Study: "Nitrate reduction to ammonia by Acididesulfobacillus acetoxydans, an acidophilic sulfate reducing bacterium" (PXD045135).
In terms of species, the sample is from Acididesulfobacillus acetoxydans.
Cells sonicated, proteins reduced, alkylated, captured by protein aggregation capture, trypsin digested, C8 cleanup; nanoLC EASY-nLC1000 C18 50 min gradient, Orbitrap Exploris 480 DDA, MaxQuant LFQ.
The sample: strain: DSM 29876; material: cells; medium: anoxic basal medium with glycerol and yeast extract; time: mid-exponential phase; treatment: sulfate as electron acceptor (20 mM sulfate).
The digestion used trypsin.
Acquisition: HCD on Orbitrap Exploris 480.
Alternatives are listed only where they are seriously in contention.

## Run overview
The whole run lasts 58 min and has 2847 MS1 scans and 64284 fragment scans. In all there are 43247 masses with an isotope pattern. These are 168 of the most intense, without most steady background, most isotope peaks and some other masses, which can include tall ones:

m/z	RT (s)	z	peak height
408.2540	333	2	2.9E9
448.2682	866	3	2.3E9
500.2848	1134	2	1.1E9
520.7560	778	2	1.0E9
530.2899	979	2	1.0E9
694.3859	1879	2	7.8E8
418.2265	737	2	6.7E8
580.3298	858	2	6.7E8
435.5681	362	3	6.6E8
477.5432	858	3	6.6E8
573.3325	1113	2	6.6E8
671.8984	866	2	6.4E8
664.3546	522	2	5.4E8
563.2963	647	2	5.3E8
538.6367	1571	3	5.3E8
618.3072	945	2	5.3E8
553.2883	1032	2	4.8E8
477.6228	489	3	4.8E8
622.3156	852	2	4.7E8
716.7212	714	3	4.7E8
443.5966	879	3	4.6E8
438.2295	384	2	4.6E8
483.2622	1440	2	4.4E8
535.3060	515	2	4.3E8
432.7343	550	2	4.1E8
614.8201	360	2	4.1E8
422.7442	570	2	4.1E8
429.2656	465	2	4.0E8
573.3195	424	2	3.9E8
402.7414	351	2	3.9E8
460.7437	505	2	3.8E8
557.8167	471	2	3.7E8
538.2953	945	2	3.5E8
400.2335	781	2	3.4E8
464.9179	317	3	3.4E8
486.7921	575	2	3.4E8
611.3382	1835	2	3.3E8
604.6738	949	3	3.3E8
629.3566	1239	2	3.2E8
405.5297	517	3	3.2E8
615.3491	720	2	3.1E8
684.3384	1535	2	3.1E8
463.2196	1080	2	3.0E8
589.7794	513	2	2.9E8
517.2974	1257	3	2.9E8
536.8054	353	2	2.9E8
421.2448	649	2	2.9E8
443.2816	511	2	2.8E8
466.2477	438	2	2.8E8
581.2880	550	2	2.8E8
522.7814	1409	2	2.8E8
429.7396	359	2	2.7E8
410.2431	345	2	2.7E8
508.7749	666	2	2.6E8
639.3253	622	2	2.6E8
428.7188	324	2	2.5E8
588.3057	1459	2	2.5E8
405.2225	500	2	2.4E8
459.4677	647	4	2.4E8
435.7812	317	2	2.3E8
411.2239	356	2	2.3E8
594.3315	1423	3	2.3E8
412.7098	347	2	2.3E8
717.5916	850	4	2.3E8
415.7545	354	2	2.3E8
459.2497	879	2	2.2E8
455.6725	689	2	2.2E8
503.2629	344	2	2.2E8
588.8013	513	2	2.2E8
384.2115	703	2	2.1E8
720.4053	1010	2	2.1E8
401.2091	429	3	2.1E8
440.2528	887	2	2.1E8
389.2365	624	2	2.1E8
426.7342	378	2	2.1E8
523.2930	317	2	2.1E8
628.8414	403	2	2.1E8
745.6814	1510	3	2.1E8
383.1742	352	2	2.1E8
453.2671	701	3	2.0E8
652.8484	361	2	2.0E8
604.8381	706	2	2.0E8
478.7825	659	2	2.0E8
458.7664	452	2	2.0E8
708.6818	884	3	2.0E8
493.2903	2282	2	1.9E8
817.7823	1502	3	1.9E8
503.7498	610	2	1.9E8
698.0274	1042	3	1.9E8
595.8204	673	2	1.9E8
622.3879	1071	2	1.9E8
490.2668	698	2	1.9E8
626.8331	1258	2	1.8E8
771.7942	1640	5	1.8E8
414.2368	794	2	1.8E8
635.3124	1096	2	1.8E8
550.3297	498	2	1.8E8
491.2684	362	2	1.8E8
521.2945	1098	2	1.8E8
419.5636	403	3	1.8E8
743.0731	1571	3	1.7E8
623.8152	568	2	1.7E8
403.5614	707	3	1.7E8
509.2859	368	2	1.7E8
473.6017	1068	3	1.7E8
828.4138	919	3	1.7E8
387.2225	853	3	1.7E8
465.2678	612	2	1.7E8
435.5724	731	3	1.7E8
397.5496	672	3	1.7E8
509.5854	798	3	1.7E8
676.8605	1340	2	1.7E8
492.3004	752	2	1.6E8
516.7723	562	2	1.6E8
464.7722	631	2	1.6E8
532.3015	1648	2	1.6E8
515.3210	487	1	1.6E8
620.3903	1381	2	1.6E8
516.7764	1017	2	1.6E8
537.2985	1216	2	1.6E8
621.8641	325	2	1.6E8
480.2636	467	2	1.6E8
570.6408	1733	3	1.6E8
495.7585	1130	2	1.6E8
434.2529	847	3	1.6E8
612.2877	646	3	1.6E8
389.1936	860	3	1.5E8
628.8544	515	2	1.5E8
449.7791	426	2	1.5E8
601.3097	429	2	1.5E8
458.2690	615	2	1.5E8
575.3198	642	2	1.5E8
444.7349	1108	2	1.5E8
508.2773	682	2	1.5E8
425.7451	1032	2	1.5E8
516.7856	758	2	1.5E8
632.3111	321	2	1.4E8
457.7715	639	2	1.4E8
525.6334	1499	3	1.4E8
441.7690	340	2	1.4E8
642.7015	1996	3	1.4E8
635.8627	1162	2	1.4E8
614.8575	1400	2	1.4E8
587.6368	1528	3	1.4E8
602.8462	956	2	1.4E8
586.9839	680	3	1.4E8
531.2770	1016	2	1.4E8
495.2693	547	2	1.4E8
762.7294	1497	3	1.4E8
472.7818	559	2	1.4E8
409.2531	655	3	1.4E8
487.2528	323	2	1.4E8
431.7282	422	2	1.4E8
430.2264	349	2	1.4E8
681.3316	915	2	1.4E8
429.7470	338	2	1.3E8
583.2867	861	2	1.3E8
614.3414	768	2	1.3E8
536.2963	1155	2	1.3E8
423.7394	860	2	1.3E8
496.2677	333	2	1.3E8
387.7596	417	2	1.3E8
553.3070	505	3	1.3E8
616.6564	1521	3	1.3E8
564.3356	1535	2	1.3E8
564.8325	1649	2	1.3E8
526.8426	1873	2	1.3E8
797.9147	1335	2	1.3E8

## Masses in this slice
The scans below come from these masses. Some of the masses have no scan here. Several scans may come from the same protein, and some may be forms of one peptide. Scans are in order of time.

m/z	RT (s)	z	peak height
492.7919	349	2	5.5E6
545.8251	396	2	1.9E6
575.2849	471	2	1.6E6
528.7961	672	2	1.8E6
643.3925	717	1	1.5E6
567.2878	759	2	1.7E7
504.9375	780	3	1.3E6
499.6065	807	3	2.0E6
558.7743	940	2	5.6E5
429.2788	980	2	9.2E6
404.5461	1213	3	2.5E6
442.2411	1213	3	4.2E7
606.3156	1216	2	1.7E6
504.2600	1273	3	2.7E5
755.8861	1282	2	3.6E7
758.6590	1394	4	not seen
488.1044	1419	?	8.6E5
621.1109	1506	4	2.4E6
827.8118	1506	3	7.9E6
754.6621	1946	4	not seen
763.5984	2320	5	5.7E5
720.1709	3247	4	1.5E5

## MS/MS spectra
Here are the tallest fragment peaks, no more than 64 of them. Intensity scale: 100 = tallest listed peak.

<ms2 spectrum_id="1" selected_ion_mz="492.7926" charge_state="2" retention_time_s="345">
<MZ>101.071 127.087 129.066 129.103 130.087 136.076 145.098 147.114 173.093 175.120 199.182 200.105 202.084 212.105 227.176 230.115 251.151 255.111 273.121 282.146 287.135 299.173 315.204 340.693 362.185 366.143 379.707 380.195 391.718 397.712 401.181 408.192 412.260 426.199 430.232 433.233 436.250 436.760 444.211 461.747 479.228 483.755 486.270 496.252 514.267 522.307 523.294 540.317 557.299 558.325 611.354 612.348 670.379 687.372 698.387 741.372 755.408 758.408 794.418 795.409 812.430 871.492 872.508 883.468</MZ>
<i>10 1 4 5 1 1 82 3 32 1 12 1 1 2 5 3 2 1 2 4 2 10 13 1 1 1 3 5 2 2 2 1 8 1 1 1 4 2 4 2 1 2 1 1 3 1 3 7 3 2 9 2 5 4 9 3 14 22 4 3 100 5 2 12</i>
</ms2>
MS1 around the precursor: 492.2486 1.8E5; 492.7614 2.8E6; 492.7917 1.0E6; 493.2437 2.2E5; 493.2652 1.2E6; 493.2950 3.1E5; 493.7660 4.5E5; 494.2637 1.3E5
Interpreted peaks:
y(1)+ +K 147.114
y(3)+ +PA 315.204
y(4)+ +D 430.232
y(5)+ +K 558.325
y(6)+ +E 687.372
y(7)+ +A 758.408
y(7)++ 379.707
y(8)+ +L 871.492
y(8)++ 436.250
b(2)+ +IL 227.176
b(6)+ 670.379
y(1)-H2O+ 129.103
y(1)-NH3+ 130.087
y(5)-H2O+ 540.317
a(2)+ 199.182
Ranked matches:
  ILAEKDPAK (confidence 99%)
Source protein: Glyceraldehyde-3-phosphate dehydrogenase (DEACI_2591, A0A8S0X5T8)

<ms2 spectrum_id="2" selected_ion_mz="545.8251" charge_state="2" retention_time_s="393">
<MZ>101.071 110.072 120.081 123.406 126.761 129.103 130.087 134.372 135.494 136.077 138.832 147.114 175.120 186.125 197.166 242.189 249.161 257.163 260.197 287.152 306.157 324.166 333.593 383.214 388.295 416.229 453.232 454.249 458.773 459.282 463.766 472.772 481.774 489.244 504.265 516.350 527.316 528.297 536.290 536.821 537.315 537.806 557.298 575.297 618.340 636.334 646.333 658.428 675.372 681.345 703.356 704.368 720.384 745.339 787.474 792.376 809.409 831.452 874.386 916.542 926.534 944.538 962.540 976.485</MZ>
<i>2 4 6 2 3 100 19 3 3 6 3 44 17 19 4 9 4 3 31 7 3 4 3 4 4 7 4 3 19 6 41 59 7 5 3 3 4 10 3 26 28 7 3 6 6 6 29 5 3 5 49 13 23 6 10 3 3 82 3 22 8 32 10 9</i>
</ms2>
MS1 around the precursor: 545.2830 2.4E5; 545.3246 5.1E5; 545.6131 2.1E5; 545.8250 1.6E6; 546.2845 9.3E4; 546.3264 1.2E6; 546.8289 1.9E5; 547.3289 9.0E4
Interpreted peaks:
y(1)+ +K 147.114
y(2)+ +L 260.197
y(3)+ +K 388.295
y(5)+ +AG 516.350
y(7)+ +AA 658.428
y(8)+ +E 787.474
b(4)+ 504.265
b(5)+ +A 575.297
b(6)+ +A 646.333
b(7)+ +G 703.356
b(8)+ +K 831.452
b(8)++ 416.229
b(9)+ +L 944.538
b(9)++ 472.772
y(1)-H2O+ 129.103
y(1)-NH3+ 130.087
y(2)-H2O+ 242.189
b(2)-NH3+ 287.152
b(9)-H2O+ 926.534
b(9)-H2O++ 463.766
a(6)+ 618.340
a(9)+ 916.542
prec-H2O++ 536.821
prec-NH3++ 537.315
int GK 186.125
int AGK 257.163
Imm-F 120.081
Ranked matches:
  FREAAAGKLK (confidence 99%)
Source protein: Glyceraldehyde-3-phosphate dehydrogenase (DEACI_2591, A0A8S0X5T8)

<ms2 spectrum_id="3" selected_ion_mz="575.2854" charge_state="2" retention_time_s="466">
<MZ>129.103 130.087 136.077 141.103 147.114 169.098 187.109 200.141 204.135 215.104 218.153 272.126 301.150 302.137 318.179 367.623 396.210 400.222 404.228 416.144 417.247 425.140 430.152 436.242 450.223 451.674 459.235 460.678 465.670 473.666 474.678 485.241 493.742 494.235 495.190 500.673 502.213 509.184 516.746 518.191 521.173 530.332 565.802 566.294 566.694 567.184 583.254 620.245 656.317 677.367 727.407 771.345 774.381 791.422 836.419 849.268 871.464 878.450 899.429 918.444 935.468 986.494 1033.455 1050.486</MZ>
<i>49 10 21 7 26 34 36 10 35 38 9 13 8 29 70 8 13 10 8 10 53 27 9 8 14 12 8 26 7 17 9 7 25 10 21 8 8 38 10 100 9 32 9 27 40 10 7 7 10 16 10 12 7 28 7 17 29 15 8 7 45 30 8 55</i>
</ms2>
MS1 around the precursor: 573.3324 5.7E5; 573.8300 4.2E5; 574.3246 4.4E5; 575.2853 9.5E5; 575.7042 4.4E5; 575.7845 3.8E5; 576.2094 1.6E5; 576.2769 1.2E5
Interpreted peaks:
y(1)+ +K 147.114
y(2)+ +G 204.135
y(3)+ +N 318.179
y(4)+ +V 417.247
y(5)+ +I 530.332
y(6)+ +M(+15.99) 677.367
y(7)+ +N 791.422
y(7)++ 396.210
y(8)+ +S 878.450
y(9)+ +G 935.468
y(10)+ +D 1050.486
b(2)+ +VD 215.104
b(3)+ +G 272.126
b(6)+ +SNM(+15.99) 620.245
y(1)-H2O+ 129.103
y(1)-NH3+ 130.087
y(3)-NH3+ 301.150
y(4)-NH3+ 400.222
y(7)-NH3+ 774.381
y(9)-CH4SO+ 871.464
y(9)-NH3+ 918.444
y(9)-H2O++ 459.235
y(10)-CH4SO+ 986.494
y(10)-NH3+ 1033.455
y(10)-H2O++ 516.746
a(2)+ 187.109
Ranked matches:
  VDGSNM(+15.99)IVNGK (confidence 99%)
Source protein: Glyceraldehyde-3-phosphate dehydrogenase (DEACI_2591, A0A8S0X5T8)

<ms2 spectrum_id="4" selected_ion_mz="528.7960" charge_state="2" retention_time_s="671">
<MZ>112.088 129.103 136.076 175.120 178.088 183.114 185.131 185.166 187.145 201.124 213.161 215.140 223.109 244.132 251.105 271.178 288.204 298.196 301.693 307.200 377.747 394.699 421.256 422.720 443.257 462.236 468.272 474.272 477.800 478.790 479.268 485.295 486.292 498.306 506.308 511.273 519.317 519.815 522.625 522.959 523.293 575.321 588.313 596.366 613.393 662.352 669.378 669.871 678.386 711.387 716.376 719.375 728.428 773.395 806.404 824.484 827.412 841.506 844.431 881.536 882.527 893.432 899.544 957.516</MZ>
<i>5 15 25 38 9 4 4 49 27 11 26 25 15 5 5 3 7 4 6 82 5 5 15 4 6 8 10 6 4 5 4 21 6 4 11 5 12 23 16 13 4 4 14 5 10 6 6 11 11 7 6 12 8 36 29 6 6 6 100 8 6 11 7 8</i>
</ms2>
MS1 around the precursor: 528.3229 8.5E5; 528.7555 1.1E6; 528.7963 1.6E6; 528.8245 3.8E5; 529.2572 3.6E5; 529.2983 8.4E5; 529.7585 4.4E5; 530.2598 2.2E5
Interpreted peaks:
y(1)+ +R 175.120
y(4)+ +GLE 474.272
y(5)+ +N 588.313
y(6)+ +Q 716.376
y(7)+ +G 773.395
y(8)+ +A 844.431
y(8)++ 422.720
y(9)+ +L 957.516
b(2)+ +VL 213.161
y(8)-NH3+ 827.412
a(2)+ 185.166
Imm-R-NH3 112.088
Ranked matches:
  VLAGQNGLER (confidence 99%)
Source protein: PucR C-terminal helix-turn-helix domain protein (DEACI_1609, A0A8S0XB98)

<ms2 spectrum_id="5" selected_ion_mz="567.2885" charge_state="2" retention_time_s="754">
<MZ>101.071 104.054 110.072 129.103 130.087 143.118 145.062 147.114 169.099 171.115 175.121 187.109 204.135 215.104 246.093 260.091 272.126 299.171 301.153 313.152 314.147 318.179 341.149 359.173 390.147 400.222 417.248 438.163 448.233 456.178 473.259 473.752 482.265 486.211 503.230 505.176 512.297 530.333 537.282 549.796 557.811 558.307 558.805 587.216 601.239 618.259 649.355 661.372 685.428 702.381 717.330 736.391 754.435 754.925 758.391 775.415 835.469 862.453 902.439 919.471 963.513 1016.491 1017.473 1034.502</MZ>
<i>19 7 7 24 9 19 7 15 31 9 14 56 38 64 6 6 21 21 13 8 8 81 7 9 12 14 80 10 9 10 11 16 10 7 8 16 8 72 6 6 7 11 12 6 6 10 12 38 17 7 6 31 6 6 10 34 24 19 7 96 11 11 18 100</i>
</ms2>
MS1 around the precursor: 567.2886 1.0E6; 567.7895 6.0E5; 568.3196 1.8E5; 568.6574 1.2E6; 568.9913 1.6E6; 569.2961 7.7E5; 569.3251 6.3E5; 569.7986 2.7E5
Against scan 3, the neutral mass is about 15.99 Da lighter. The peaks in common include that scan's b(2)+, b(3)+, y(1)+, y(2)+, y(3)+, y(4)+ and y(5)+. Shifted by that mass: that scan's y(6)+ to 661.372, y(7)+ to 775.415, y(8)+ to 862.453, y(9)+ to 919.471, y(10)+ to 1034.502.
Interpreted peaks:
y(1)+ +K 147.114
y(2)+ +G 204.135
y(3)+ +N 318.179
y(4)+ +V 417.248
y(5)+ +I 530.333
y(6)+ +M 661.372
y(7)+ +N 775.415
y(8)+ +S 862.453
y(9)+ +G 919.471
y(10)+ +D 1034.502
b(2)+ +VD 215.104
b(3)+ +G 272.126
b(7)+ 717.330
y(1)-H2O+ 129.103
y(1)-NH3+ 130.087
y(3)-NH3+ 301.153
y(4)-NH3+ 400.222
y(7)-NH3+ 758.391
y(9)-NH3+ 902.439
y(10)-H2O+ 1016.491
y(10)-NH3+ 1017.473
b(4)-H2O+ 341.149
b(5)-NH3+ 456.178
b(6)-NH3+ 587.216
a(2)+ 187.109
int GS 145.062
int NM 246.093
int DGS 260.091
int GSNM 390.147
Imm-M 104.054
Ranked matches:
  VDGSNMIVNGK (confidence 99%)
Source protein: Glyceraldehyde-3-phosphate dehydrogenase (DEACI_2591, A0A8S0X5T8)

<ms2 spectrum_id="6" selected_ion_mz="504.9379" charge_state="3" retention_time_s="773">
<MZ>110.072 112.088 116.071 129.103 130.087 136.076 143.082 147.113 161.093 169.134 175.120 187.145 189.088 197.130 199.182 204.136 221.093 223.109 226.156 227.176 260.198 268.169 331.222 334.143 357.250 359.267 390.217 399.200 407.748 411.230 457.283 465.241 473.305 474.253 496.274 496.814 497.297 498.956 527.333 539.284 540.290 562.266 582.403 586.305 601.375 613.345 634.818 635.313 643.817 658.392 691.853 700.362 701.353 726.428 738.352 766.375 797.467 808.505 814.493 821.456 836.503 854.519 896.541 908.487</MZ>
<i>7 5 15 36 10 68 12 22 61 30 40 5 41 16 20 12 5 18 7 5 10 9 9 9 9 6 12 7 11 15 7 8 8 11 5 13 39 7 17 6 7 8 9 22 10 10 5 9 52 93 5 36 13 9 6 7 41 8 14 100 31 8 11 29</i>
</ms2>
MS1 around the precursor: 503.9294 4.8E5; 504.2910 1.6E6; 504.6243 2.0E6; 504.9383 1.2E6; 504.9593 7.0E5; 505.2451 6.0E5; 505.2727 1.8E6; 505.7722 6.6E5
Interpreted peaks:
y(1)+ +R 175.120
y(2)+ +R 331.222
y(6)++ 465.241
y(8)++ +LE 586.305
y(9)++ +D 643.817
y(10)++ +L 700.362
b(2)+ +IL 227.176
y(9)-H2O++ 634.818
y(10)-NH3++ 691.853
a(2)+ 199.182
Imm-H 110.072
Imm-R-NH3 112.088
Ranked matches:
  ILDLEHKDW(+31.99)RR (confidence 80%)
  another sequence or form (confidence 20%)
Source protein: Glyceraldehyde-3-phosphate dehydrogenase (DEACI_2591, A0A8S0X5T8), if the peptide is right

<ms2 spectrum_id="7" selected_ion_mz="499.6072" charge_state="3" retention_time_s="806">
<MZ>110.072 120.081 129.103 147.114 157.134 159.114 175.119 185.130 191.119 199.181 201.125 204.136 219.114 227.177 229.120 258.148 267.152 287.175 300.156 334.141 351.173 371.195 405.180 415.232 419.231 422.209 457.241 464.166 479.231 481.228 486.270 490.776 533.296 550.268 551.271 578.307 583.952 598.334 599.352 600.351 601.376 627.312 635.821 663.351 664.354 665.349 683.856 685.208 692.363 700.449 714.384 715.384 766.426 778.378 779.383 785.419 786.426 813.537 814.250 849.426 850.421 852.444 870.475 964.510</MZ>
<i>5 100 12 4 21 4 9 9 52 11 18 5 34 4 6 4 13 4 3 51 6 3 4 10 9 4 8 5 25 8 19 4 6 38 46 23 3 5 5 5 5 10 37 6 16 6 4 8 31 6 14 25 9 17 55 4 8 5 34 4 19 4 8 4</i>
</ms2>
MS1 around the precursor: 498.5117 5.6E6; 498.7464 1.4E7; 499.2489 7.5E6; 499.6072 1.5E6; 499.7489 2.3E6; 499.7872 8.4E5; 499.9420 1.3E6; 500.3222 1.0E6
Interpreted peaks:
y(1)+ +R 175.119
y(3)+ +W(+15.99)R 533.296
y(3)++ 267.152
y(6)++ +HKD 457.241
y(8)++ +LE 578.307
y(9)++ +D 635.821
y(10)++ +L 692.363
b(2)+ +IL 227.177
b(8)+ 964.510
y(9)-NH3++ 627.312
y(10)-NH3++ 683.856
a(2)+ 199.181
Imm-H 110.072
Ranked matches:
  ILDLEHKDW(+15.99)RR (confidence 65%)
  another sequence or form (confidence 35%)
Source protein: Glyceraldehyde-3-phosphate dehydrogenase (DEACI_2591, A0A8S0X5T8), if the peptide is right

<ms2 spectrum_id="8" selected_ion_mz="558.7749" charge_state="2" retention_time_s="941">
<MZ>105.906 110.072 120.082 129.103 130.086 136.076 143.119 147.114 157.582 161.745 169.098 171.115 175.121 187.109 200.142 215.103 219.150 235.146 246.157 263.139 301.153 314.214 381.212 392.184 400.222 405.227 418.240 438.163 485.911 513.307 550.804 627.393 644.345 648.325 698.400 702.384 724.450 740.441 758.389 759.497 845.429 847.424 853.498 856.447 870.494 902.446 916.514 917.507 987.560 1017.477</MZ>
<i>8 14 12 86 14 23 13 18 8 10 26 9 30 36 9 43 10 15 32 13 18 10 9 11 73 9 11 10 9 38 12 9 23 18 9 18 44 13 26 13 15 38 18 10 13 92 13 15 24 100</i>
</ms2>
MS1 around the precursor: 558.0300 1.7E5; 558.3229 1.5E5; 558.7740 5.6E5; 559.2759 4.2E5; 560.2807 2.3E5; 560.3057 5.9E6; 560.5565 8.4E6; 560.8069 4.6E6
Interpreted peaks:
y(1)+ +K 147.114
y(3)+ +N(-17.03)G 301.153
y(4)+ +V 400.222
y(5)+ +I 513.307
y(6)+ +M 644.345
y(7)+ +N 758.389
y(8)+ +S 845.429
y(9)+ +G 902.446
y(10)+ +D 1017.477
b(2)+ +VD 215.103
y(1)-H2O+ 129.103
y(1)-NH3+ 130.086
a(2)+ 187.109
Ranked matches:
  VDGSNMIVN(-17.03)GK (confidence 45%)
  another sequence or form (confidence 55%)
Source protein: Glyceraldehyde-3-phosphate dehydrogenase (DEACI_2591, A0A8S0X5T8), if the peptide is right

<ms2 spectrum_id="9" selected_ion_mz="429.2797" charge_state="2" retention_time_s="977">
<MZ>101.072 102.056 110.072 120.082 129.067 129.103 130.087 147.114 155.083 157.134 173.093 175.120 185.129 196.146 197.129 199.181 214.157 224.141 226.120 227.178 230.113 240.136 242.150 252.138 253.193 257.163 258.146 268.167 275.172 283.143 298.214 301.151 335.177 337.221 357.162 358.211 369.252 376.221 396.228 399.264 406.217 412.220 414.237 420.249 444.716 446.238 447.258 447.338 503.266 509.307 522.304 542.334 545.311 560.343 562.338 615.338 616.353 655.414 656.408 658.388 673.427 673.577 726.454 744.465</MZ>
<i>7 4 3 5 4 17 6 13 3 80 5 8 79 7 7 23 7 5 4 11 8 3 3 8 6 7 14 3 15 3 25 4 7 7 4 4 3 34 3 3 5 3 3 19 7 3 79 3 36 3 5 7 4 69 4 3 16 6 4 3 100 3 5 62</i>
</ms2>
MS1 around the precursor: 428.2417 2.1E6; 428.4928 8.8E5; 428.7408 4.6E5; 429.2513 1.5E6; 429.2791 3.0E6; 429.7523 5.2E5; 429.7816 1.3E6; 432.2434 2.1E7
Interpreted peaks:
y(1)+ +K 147.114
y(2)+ +Q 275.172
y(3)+ +T 376.221
y(4)+ +A 447.258
y(5)+ +I 560.343
y(6)+ +L 673.427
y(6)++ 337.221
y(7)+ +A 744.465
b(2)+ +LA 185.129
b(3)+ +L 298.214
y(1)-H2O+ 129.103
y(1)-NH3+ 130.087
y(2)-H2O+ 257.163
y(2)-NH3+ 258.146
y(3)-H2O+ 358.211
y(5)-H2O+ 542.334
y(6)-H2O+ 655.414
y(7)-H2O+ 726.454
a(2)+ 157.134
int AT-H2O 155.083
int AT 173.093
int LI-CO 199.181
int LI 227.178
int TQ 230.113
int ATQ-H2O 283.143
int ATQ 301.151
int ALIA 369.252
int LIAT 399.264
int IATQ 414.237
Imm-Q 101.072
Ranked matches:
  LALIATQK (confidence 99%)
Source protein: DUF4264 domain-containing protein (DEACI_1937, A0A8S0VWV7)

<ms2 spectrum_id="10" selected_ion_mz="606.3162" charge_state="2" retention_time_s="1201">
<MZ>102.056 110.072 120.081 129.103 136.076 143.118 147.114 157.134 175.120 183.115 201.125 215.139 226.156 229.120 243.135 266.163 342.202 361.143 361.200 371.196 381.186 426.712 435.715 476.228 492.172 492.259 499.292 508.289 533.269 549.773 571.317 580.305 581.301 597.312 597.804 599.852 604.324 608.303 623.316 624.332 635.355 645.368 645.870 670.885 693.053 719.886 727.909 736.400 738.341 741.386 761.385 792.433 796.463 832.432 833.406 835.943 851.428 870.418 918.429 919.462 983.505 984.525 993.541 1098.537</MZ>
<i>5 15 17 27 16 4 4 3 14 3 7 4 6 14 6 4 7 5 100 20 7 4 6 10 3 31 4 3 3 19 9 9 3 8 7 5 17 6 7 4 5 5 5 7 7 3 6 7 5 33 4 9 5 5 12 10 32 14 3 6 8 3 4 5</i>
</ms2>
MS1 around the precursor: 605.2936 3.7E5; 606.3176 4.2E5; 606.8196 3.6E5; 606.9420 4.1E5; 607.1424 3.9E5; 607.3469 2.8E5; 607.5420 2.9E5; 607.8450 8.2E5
Interpreted peaks:
y(1)+ +R 175.120
y(2)+ +W 361.200
y(3)+ +D 476.228
y(4)+ +K 604.324
y(5)+ +H 741.386
y(5)++ 371.196
y(6)+ +E 870.418
y(6)++ 435.715
y(7)+ +L 983.505
y(7)++ 492.259
y(8)+ +D 1098.537
y(8)++ 549.773
b(2)+ +LD 229.120
b(3)+ +L 342.202
b(5)+ +EH 608.303
b(6)+ +K 736.400
b(7)+ +D 851.428
y(6)-H2O++ 426.712
b(7)-H2O+ 833.406
a(2)+ 201.125
prec-H2O++ 597.312
prec-NH3++ 597.804
int LE-CO 215.139
int LE 243.135
int HK 266.163
int LEHK 508.289
Imm-E 102.056
Imm-H 110.072
Ranked matches:
  LDLEHKDWR (confidence 99%)
Source protein: Glyceraldehyde-3-phosphate dehydrogenase (DEACI_2591, A0A8S0X5T8)

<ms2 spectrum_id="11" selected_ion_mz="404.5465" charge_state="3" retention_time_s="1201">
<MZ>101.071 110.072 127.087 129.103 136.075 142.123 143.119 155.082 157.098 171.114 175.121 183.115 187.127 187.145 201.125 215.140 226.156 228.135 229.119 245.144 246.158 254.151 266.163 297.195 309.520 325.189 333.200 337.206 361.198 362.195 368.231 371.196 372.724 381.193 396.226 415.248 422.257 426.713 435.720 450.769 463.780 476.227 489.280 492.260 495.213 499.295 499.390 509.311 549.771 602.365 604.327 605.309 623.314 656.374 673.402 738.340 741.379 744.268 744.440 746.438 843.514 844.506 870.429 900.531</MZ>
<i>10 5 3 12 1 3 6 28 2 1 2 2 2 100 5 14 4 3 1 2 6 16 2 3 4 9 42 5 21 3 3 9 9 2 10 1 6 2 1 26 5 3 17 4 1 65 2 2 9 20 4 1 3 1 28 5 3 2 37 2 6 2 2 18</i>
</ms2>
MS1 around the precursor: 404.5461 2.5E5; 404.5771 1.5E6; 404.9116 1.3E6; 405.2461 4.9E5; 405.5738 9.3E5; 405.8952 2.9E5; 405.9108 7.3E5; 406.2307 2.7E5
Same neutral mass as scan 10, in a different charge state and at about the same time. The peaks in common include that scan's y(3)+, y(4)+, y(5)+, y(5)++, y(6)+, y(6)++, y(7)++ and y(8)++.
Interpreted peaks:
y(1)+ +R 175.121
y(2)+ +W 361.198
y(3)+ +D 476.227
y(4)+ +K 604.327
y(5)+ +H 741.379
y(5)++ 371.196
y(6)+ +E 870.429
y(6)++ 435.720
y(7)++ +L 492.260
y(8)++ +D 549.771
b(2)+ +LD 229.119
y(5)-H2O++ 362.195
y(6)-H2O++ 426.713
a(2)+ 201.125
Imm-H 110.072
Ranked matches:
  LDLEHKDWR (confidence 90%)
Source protein: Glyceraldehyde-3-phosphate dehydrogenase (DEACI_2591, A0A8S0X5T8)

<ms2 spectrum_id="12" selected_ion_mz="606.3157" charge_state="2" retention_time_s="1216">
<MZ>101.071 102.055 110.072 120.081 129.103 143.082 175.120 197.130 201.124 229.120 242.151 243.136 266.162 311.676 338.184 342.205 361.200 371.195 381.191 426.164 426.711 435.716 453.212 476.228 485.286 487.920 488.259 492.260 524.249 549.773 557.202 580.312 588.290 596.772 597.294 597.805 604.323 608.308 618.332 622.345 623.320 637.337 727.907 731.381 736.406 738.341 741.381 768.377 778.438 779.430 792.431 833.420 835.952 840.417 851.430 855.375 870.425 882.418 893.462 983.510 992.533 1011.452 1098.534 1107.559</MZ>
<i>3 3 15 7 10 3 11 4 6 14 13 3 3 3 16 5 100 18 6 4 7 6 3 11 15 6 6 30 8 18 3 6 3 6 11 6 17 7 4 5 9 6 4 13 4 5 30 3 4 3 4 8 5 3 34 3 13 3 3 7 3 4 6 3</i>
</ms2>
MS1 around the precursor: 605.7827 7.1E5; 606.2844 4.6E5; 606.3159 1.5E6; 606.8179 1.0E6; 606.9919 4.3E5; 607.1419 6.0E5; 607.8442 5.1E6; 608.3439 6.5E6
Same neutral mass as scan 11, at another charge and at about the same time. The peaks in common include scan 11's y(3)+, y(4)+, y(5)+, y(5)++, y(6)+, y(6)++, y(7)++ and y(8)++.
Interpreted peaks:
y(1)+ +R 175.120
y(2)+ +W 361.200
y(3)+ +D 476.228
y(4)+ +K 604.323
y(5)+ +H 741.381
y(5)++ 371.195
y(6)+ +E 870.425
y(6)++ 435.716
y(7)+ +L 983.510
y(7)++ 492.260
y(8)+ +D 1098.534
y(8)++ 549.773
b(2)+ +LD 229.120
b(3)+ +L 342.205
b(5)+ +EH 608.308
b(6)+ +K 736.406
b(7)+ +D 851.430
y(6)-H2O++ 426.711
b(7)-H2O+ 833.420
a(2)+ 201.124
a(5)+ 580.312
prec-NH3++ 597.805
int LE 243.136
int HK 266.162
int HKD 381.191
Imm-E 102.055
Imm-H 110.072
Ranked matches:
  LDLEHKDWR (confidence 99%)
Source protein: Glyceraldehyde-3-phosphate dehydrogenase (DEACI_2591, A0A8S0X5T8)

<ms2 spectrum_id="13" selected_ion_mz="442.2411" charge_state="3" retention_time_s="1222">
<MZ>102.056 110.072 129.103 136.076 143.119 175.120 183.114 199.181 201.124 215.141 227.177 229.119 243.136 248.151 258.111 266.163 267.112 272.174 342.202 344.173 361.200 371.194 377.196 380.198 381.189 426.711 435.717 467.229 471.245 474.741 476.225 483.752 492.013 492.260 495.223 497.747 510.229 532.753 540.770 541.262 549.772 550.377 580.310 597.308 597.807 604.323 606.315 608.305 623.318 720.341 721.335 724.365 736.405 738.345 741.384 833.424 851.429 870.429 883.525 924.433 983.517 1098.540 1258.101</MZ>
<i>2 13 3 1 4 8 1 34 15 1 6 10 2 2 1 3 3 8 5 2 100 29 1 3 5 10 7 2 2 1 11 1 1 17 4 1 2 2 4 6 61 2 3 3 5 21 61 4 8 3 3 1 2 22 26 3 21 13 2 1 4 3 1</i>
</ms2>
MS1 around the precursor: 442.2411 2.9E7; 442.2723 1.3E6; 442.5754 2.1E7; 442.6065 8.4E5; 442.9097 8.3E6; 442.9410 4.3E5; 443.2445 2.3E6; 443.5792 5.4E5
Compared with scan 10, the neutral mass is about 113.08 Da heavier. Recurring here: scan 10's y(5)+, y(5)++, y(6)+, y(6)++, y(7)+, y(7)++, y(8)+ and y(8)++. Moved by the same mass: that scan's b(2)+ to 342.202 (b(3)+ here).
Interpreted peaks:
y(1)+ +R 175.120
y(2)+ +W 361.200
y(3)+ +D 476.225
y(4)+ +K 604.323
y(5)+ +H 741.384
y(5)++ 371.194
y(6)+ +E 870.429
y(6)++ 435.717
y(7)+ +L 983.517
y(7)++ 492.260
y(8)+ +D 1098.540
y(8)++ 549.772
y(9)++ +L 606.315
b(2)+ +IL 227.177
b(3)+ +D 342.202
y(2)-NH3+ 344.173
y(5)-NH3+ 724.365
y(6)-H2O++ 426.711
y(7)-NH3++ 483.752
y(8)-H2O++ 540.770
y(8)-NH3++ 541.262
y(9)-H2O++ 597.308
y(9)-NH3++ 597.807
a(2)+ 199.181
int LD-CO 201.124
int LE-CO 215.141
int LD 229.119
int LE 243.136
int HK 266.163
int EH 267.112
int LEH 380.198
int HKD 381.189
int LDLE 471.245
int DLEH 495.223
Imm-E 102.056
Imm-H 110.072
Ranked matches:
  ILDLEHKDWR (confidence 99%)
Source protein: Glyceraldehyde-3-phosphate dehydrogenase (DEACI_2591, A0A8S0X5T8)

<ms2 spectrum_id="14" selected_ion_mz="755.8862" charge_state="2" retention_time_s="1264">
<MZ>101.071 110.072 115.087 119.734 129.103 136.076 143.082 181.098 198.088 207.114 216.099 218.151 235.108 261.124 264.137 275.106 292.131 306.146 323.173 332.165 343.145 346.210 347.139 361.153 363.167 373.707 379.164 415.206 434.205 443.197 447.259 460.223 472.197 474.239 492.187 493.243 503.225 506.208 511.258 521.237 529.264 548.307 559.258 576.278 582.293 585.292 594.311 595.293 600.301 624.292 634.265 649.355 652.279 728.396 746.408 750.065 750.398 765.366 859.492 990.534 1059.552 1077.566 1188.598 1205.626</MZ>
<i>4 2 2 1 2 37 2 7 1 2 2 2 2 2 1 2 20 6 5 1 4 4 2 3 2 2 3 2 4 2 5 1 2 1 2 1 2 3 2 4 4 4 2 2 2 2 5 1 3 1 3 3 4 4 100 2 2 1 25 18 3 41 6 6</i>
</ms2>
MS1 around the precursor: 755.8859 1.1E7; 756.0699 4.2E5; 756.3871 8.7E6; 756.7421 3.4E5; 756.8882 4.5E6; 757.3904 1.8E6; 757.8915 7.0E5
Interpreted peaks:
y(2)+ +AK 218.151
y(4)+ +GA 346.210
y(5)+ +T 447.259
y(6)+ +T 548.307
y(7)+ +T 649.355
y(8)+ +P 746.408
y(8)++ 373.707
y(9)+ +I 859.492
y(10)+ +M 990.534
y(11)+ +S 1077.566
y(12)+ +Q 1205.626
b(2)+ +AA 143.082
b(3)+ +Y 306.146
b(4)+ +Q 434.205
b(5)+ +S 521.237
b(6)+ +M 652.279
b(7)+ +I 765.366
y(1)-H2O+ 129.103
y(8)-H2O+ 728.396
y(11)-H2O+ 1059.552
y(12)-NH3+ 1188.598
y(12)-H2O++ 594.311
b(5)-H2O+ 503.225
b(6)-H2O+ 634.265
a(2)+ 115.087
a(5)+ 493.243
int QS-H2O 198.088
int AY-CO 207.114
int QS 216.099
int AY 235.108
int YQ-CO 264.137
int YQ 292.131
int SMI 332.165
int QSM 347.139
int YQS-H2O 361.153
int AYQ 363.167
int YQS 379.164
int QSMI 460.223
int PTTTGA 529.264
Imm-Q 101.071
Imm-Y 136.076
Ranked matches:
  AAYQSMIPTTTGAAK (confidence 99%)
Source protein: Glyceraldehyde-3-phosphate dehydrogenase (DEACI_2591, A0A8S0X5T8)

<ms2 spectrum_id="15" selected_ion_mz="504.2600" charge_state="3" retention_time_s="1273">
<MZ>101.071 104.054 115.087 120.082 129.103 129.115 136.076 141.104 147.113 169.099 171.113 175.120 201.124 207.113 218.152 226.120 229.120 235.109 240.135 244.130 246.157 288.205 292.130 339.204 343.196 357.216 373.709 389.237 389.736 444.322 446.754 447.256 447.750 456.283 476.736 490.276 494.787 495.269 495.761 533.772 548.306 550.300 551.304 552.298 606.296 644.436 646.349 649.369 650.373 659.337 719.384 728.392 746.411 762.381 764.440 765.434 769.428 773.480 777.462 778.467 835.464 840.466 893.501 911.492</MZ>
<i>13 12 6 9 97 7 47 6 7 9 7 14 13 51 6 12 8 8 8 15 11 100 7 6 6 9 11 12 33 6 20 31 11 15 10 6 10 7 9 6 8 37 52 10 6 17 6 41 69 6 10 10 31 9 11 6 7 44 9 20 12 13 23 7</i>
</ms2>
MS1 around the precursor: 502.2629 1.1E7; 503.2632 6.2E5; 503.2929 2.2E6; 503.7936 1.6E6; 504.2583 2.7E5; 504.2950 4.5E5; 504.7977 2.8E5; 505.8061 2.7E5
Same neutral mass as scan 14, at another charge and at about the same time. The peaks in common include that scan's y(2)+, y(5)+, y(6)+, y(8)+ and y(8)++.
Interpreted peaks:
y(1)+ +K 147.113
y(2)+ +A 218.152
y(5)+ +TGA 447.256
y(6)+ +T 548.306
y(8)+ +PT 746.411
y(8)++ 373.709
y(10)++ +MI 495.761
y(1)-H2O+ 129.103
y(2)-NH3+ 201.124
y(8)-H2O+ 728.392
a(2)+ 115.087
Imm-Q 101.071
Imm-M 104.054
Imm-Y 136.076
Ranked matches:
  AAYQSMIPTTTGAAK (confidence 90%)
Source protein: Glyceraldehyde-3-phosphate dehydrogenase (DEACI_2591, A0A8S0X5T8)
Probable co-eluting peptide: LDKVFDLR, charge 2, m/z 503.29; its peaks: y(1)+ 175.120, b(2)+ 229.120, y(2)+ 288.205, b(3)+ 357.216, b(4)+ 456.283, y(4)+ 550.300, y(5)+ 649.369, y(6)+ 777.462

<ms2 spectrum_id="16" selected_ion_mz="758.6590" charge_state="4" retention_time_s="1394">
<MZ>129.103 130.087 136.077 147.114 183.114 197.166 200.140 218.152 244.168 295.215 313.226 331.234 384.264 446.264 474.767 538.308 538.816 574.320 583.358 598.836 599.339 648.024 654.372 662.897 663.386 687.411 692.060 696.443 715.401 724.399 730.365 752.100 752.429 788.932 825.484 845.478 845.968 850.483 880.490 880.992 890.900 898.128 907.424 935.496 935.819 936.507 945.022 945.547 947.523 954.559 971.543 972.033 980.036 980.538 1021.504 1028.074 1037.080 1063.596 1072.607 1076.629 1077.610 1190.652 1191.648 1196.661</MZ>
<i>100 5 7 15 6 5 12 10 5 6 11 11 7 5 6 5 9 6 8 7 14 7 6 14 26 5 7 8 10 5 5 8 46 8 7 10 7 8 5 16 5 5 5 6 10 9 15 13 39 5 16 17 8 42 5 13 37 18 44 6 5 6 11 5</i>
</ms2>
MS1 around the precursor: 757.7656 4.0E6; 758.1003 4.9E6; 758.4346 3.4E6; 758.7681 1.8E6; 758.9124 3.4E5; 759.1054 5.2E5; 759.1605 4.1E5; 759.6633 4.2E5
Interpreted peaks:
y(1)+ +K 147.114
y(2)+ +P 244.168
y(8)+ 1021.504
y(25)+++ 935.496
y(1)-H2O+ 129.103
y(1)-NH3+ 130.087
b(16)-H2O++ 845.478
b(16)-NH3++ 845.968
b(18)-H2O++ 947.523
Imm-Y 136.077
Ranked matches:
  KVIISAPAKEEDITIVM(+15.99)GVNEEKYNPK (confidence 60%)
  another sequence or form (confidence 40%)
Source protein: Glyceraldehyde-3-phosphate dehydrogenase (DEACI_2591, A0A8S0X5T8), if the peptide is right
Probable co-eluting peptide: KAIAQAIEQKDKPYLQDLAK, charge 3, m/z 757.77; its peaks: b(2)+ 200.140, y(2)+ 218.152, b(3)+ 313.226, y(3)+ 331.234, b(4)+ 384.264, y(4)+ 446.264, y(5)+ 574.320, b(6)+ 583.358, b(7)+ 696.443, b(8)+ 825.484, b(11)+ 1196.661

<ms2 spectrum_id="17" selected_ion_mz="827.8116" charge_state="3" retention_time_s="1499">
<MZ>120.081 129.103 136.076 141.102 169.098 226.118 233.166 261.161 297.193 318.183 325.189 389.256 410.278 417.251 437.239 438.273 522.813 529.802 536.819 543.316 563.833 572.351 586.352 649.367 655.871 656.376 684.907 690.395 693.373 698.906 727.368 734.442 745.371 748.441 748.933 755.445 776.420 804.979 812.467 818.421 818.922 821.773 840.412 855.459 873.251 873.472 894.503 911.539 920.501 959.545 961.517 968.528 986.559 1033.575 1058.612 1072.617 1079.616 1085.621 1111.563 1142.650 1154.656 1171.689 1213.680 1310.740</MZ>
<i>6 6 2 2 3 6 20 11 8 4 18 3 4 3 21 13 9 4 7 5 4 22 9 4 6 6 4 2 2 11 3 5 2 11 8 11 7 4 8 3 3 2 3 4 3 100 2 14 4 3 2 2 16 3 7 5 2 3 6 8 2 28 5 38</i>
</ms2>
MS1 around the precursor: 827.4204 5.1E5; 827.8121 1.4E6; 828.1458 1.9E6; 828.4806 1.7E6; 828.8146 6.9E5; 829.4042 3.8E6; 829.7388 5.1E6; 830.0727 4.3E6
Interpreted peaks:
y(8)+ 776.420
y(9)+ +P 873.472
y(9)++ 437.239
y(10)+ +I 986.559
y(11)+ +V 1085.621
y(11)++ 543.316
y(12)+ +G 1142.650
y(13)+ +A 1213.680
y(14)+ +P 1310.740
y(14)++ 655.871
y(19)++ 911.539
b(2)+ +IF 261.161
b(3)+ +G 318.183
b(4)+ +V 417.251
b(10)+ 1072.617
b(10)++ 536.819
b(11)+ +V 1171.689
b(11)++ 586.352
b(14)++ +PAG 698.906
b(15)++ +V 748.441
b(16)++ +I 804.979
y(1)-H2O+ 129.103
y(9)-H2O+ 855.459
b(11)-NH3+ 1154.656
b(14)-NH3++ 690.395
a(2)+ 233.166
a(4)+ 389.256
int PA-CO 141.102
int PA 169.098
int PAG 226.118
int VPAG 325.189
int PAGVI 438.273
Imm-F 120.081
y(14)++ 13C 656.376
Ranked matches:
  IFGVKDKANVVPAGVIPPTSSSGIK (confidence 99%)
Source protein: Iron-sulfur cluster carrier protein (DEACI_1800, A0A8S0XWN6)

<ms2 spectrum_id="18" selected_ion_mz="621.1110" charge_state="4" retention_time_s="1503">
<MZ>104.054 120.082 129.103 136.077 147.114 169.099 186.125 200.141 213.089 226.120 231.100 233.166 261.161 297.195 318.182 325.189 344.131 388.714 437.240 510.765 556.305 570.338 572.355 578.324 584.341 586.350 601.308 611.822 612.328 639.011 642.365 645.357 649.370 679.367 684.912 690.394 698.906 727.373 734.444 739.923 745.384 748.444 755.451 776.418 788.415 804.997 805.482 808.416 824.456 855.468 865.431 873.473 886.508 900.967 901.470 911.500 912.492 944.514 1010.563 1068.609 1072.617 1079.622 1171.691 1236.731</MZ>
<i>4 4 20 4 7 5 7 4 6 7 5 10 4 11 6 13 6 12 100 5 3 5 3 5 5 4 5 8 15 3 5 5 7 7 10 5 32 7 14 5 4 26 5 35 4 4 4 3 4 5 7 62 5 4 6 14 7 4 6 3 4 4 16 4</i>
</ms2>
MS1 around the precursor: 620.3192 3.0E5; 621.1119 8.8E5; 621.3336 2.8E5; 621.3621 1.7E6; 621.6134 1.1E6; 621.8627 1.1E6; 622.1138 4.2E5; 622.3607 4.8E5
The same neutral mass as scan 17, in a different charge state and at about the same time. Shared peaks include scan 17's b(10)+, b(11)+, b(11)++, b(14)++, b(15)++, y(8)+, y(9)+ and y(9)++.
Interpreted peaks:
y(1)+ +K 147.114
y(6)+ 578.324
y(7)+ +T 679.367
y(8)+ +P 776.418
y(8)++ 388.714
y(9)+ +P 873.473
y(9)++ 437.240
b(2)+ +IF 261.161
b(3)+ +G 318.182
b(9)+++ 325.189
b(10)+ +V 1072.617
b(11)+ +V 1171.691
b(11)++ 586.350
b(14)++ +PAG 698.906
b(15)++ +V 748.444
y(1)-H2O+ 129.103
y(9)-H2O+ 855.468
y(11)-NH3+ 1068.609
b(6)-H2O+ 642.365
b(14)-NH3++ 690.394
b(15)-NH3++ 739.923
a(2)+ 233.166
int PA 169.099
int KA 200.141
int PAG 226.120
Imm-F 120.082
Ranked matches:
  IFGVKDKANVVPAGVIPPTSSSGIK (confidence 99%)
Source protein: Iron-sulfur cluster carrier protein (DEACI_1800, A0A8S0XWN6)

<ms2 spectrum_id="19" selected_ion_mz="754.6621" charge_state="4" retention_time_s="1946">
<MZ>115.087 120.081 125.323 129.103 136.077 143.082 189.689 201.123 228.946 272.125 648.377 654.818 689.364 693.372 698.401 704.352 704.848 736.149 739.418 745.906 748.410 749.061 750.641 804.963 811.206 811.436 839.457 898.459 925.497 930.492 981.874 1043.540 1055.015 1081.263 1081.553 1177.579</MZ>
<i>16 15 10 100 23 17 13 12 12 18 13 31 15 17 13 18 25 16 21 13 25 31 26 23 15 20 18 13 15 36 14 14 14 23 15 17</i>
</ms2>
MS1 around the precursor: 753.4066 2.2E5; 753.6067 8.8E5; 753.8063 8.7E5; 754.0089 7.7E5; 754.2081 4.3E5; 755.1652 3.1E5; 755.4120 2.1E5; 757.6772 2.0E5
Interpreted peaks:
y(10)+ 1177.579
y(11)++ +M 654.818
y(12)++ +V 704.352
b(14)++ 748.410
b(15)++ +I 804.963
y(1)-H2O+ 129.103
b(14)-H2O++ 739.418
Imm-Y 136.077
y(12)++ 13C 704.848
Ranked matches:
  KVIISAPAKEEDITIVMGVNEEKYNPK (confidence 60%)
  another sequence or form (confidence 40%)
Source protein: Glyceraldehyde-3-phosphate dehydrogenase (DEACI_2591, A0A8S0X5T8), if the peptide is right

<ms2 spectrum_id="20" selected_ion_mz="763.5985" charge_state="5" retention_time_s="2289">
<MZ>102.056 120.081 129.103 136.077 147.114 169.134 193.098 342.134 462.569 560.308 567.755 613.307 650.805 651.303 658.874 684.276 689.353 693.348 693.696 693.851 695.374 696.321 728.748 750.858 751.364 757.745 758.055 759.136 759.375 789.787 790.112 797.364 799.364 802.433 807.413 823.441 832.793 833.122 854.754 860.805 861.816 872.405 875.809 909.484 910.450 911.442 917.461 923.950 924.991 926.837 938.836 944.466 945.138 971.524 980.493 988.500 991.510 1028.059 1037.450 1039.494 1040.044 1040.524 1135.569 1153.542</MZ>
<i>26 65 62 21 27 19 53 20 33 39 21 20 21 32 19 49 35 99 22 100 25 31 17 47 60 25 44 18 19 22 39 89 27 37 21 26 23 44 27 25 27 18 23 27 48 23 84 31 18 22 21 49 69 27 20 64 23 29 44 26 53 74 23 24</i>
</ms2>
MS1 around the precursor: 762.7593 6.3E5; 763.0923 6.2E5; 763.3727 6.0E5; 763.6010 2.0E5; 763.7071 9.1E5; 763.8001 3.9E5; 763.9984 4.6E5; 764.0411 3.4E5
Interpreted peaks: none made
Ranked matches: none found
A peptide near this m/z would explain some peaks: THMAQDIIENFADLEGQEVK, charge 3, m/z 763.37; its peaks: y(1)+ 147.114, y(5)+ 560.308, b(6)+ 684.276, b(7)+ 797.364, y(7)+ 802.433, b(8)+ 910.450, y(8)+ 917.461, y(9)+ 988.500, b(9)+ 1039.494, y(10)+ 1135.569

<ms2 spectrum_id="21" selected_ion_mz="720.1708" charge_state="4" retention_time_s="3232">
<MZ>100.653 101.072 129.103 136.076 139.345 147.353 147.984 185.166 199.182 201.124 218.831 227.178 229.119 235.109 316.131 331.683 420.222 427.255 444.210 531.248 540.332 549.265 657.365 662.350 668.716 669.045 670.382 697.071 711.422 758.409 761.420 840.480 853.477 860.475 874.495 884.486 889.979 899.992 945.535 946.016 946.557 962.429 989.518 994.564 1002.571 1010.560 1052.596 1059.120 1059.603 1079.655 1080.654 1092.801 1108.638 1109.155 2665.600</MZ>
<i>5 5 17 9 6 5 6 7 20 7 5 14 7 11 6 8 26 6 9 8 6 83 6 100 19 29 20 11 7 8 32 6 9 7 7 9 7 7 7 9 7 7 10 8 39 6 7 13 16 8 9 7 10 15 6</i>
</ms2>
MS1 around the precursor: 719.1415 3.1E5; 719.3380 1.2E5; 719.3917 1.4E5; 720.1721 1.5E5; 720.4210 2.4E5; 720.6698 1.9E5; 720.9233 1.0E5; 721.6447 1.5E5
Interpreted peaks:
y(4)+ 420.222
y(5)+ +E 549.265
y(6)+ +I 662.350
y(6)++ 331.683
y(7)+ +V 761.420
y(8)+ +I 874.495
y(9)+ +D 989.518
y(14)++ 758.409
y(16)++ +PW 899.992
y(24)+++ 884.486
b(2)+ +IL 227.178
b(4)+ +AE 427.255
b(6)+ +KD 670.382
b(10)+ 1079.655
b(10)++ 540.332
b(18)++ 1002.571
b(18)+++ 668.716
b(19)++ +I 1059.120
b(20)++ +V 1108.638
y(5)-H2O+ 531.248
a(2)+ 199.182
int DI-CO 201.124
int DI 229.119
int AEKD 444.210
b(18)+++ 13C 669.045
b(10)+ 13C 1080.654
Ranked matches:
  ILAEKDPAKLPWKELGVDIVIESTGR (confidence 90%)
Source protein: Glyceraldehyde-3-phosphate dehydrogenase (DEACI_2591, A0A8S0X5T8)

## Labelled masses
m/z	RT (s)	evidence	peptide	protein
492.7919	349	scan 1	ILAEKDPAK	Glyceraldehyde-3-phosphate dehydrogenase (A0A8S0X5T8)
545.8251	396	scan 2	FREAAAGKLK	Glyceraldehyde-3-phosphate dehydrogenase (A0A8S0X5T8)
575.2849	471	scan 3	VDGSNM(+15.99)IVNGK	Glyceraldehyde-3-phosphate dehydrogenase (A0A8S0X5T8)
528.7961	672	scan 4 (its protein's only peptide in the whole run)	VLAGQNGLER	PucR C-terminal helix-turn-helix domain protein (A0A8S0XB98) (rests on one peptide)
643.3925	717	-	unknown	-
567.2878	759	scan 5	VDGSNMIVNGK	Glyceraldehyde-3-phosphate dehydrogenase (A0A8S0X5T8)
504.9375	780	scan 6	ILDLEHKDW(+31.99)RR (uncertain)	Glyceraldehyde-3-phosphate dehydrogenase (A0A8S0X5T8), if the peptide is right
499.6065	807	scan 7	ILDLEHKDW(+15.99)RR (uncertain)	Glyceraldehyde-3-phosphate dehydrogenase (A0A8S0X5T8), if the peptide is right
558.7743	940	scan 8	VDGSNMIVN(-17.03)GK (only a guess)	Glyceraldehyde-3-phosphate dehydrogenase (A0A8S0X5T8), if the peptide is right
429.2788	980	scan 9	LALIATQK	DUF4264 domain-containing protein (A0A8S0VWV7)
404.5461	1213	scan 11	LDLEHKDWR	Glyceraldehyde-3-phosphate dehydrogenase (A0A8S0X5T8)
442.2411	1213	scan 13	ILDLEHKDWR	Glyceraldehyde-3-phosphate dehydrogenase (A0A8S0X5T8)
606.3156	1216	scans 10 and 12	LDLEHKDWR	Glyceraldehyde-3-phosphate dehydrogenase (A0A8S0X5T8)
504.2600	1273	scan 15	AAYQSMIPTTTGAAK	Glyceraldehyde-3-phosphate dehydrogenase (A0A8S0X5T8)
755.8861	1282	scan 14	AAYQSMIPTTTGAAK	Glyceraldehyde-3-phosphate dehydrogenase (A0A8S0X5T8)
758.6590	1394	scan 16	KVIISAPAKEEDITIVM(+15.99)GVNEEKYNPK (uncertain)	Glyceraldehyde-3-phosphate dehydrogenase (A0A8S0X5T8), if the peptide is right
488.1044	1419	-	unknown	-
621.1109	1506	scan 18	IFGVKDKANVVPAGVIPPTSSSGIK	Iron-sulfur cluster carrier protein (A0A8S0XWN6)
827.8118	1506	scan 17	IFGVKDKANVVPAGVIPPTSSSGIK	Iron-sulfur cluster carrier protein (A0A8S0XWN6)
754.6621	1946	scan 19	KVIISAPAKEEDITIVMGVNEEKYNPK (uncertain)	Glyceraldehyde-3-phosphate dehydrogenase (A0A8S0X5T8), if the peptide is right
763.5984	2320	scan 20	unknown	-
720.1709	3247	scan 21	ILAEKDPAKLPWKELGVDIVIESTGR	Glyceraldehyde-3-phosphate dehydrogenase (A0A8S0X5T8)

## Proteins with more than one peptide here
- Scans 1, 2, 3, 5, 10, 11, 12, 13, 14, 15 and 21: 7 peptides of Glyceraldehyde-3-phosphate dehydrogenase (DEACI_2591, A0A8S0X5T8). These scans cover residues 61-71, 75-100, 188-197, 201-215 and 262-271 of its 336 residues. Scans 6, 7, 8, 16 and 19 may belong here too.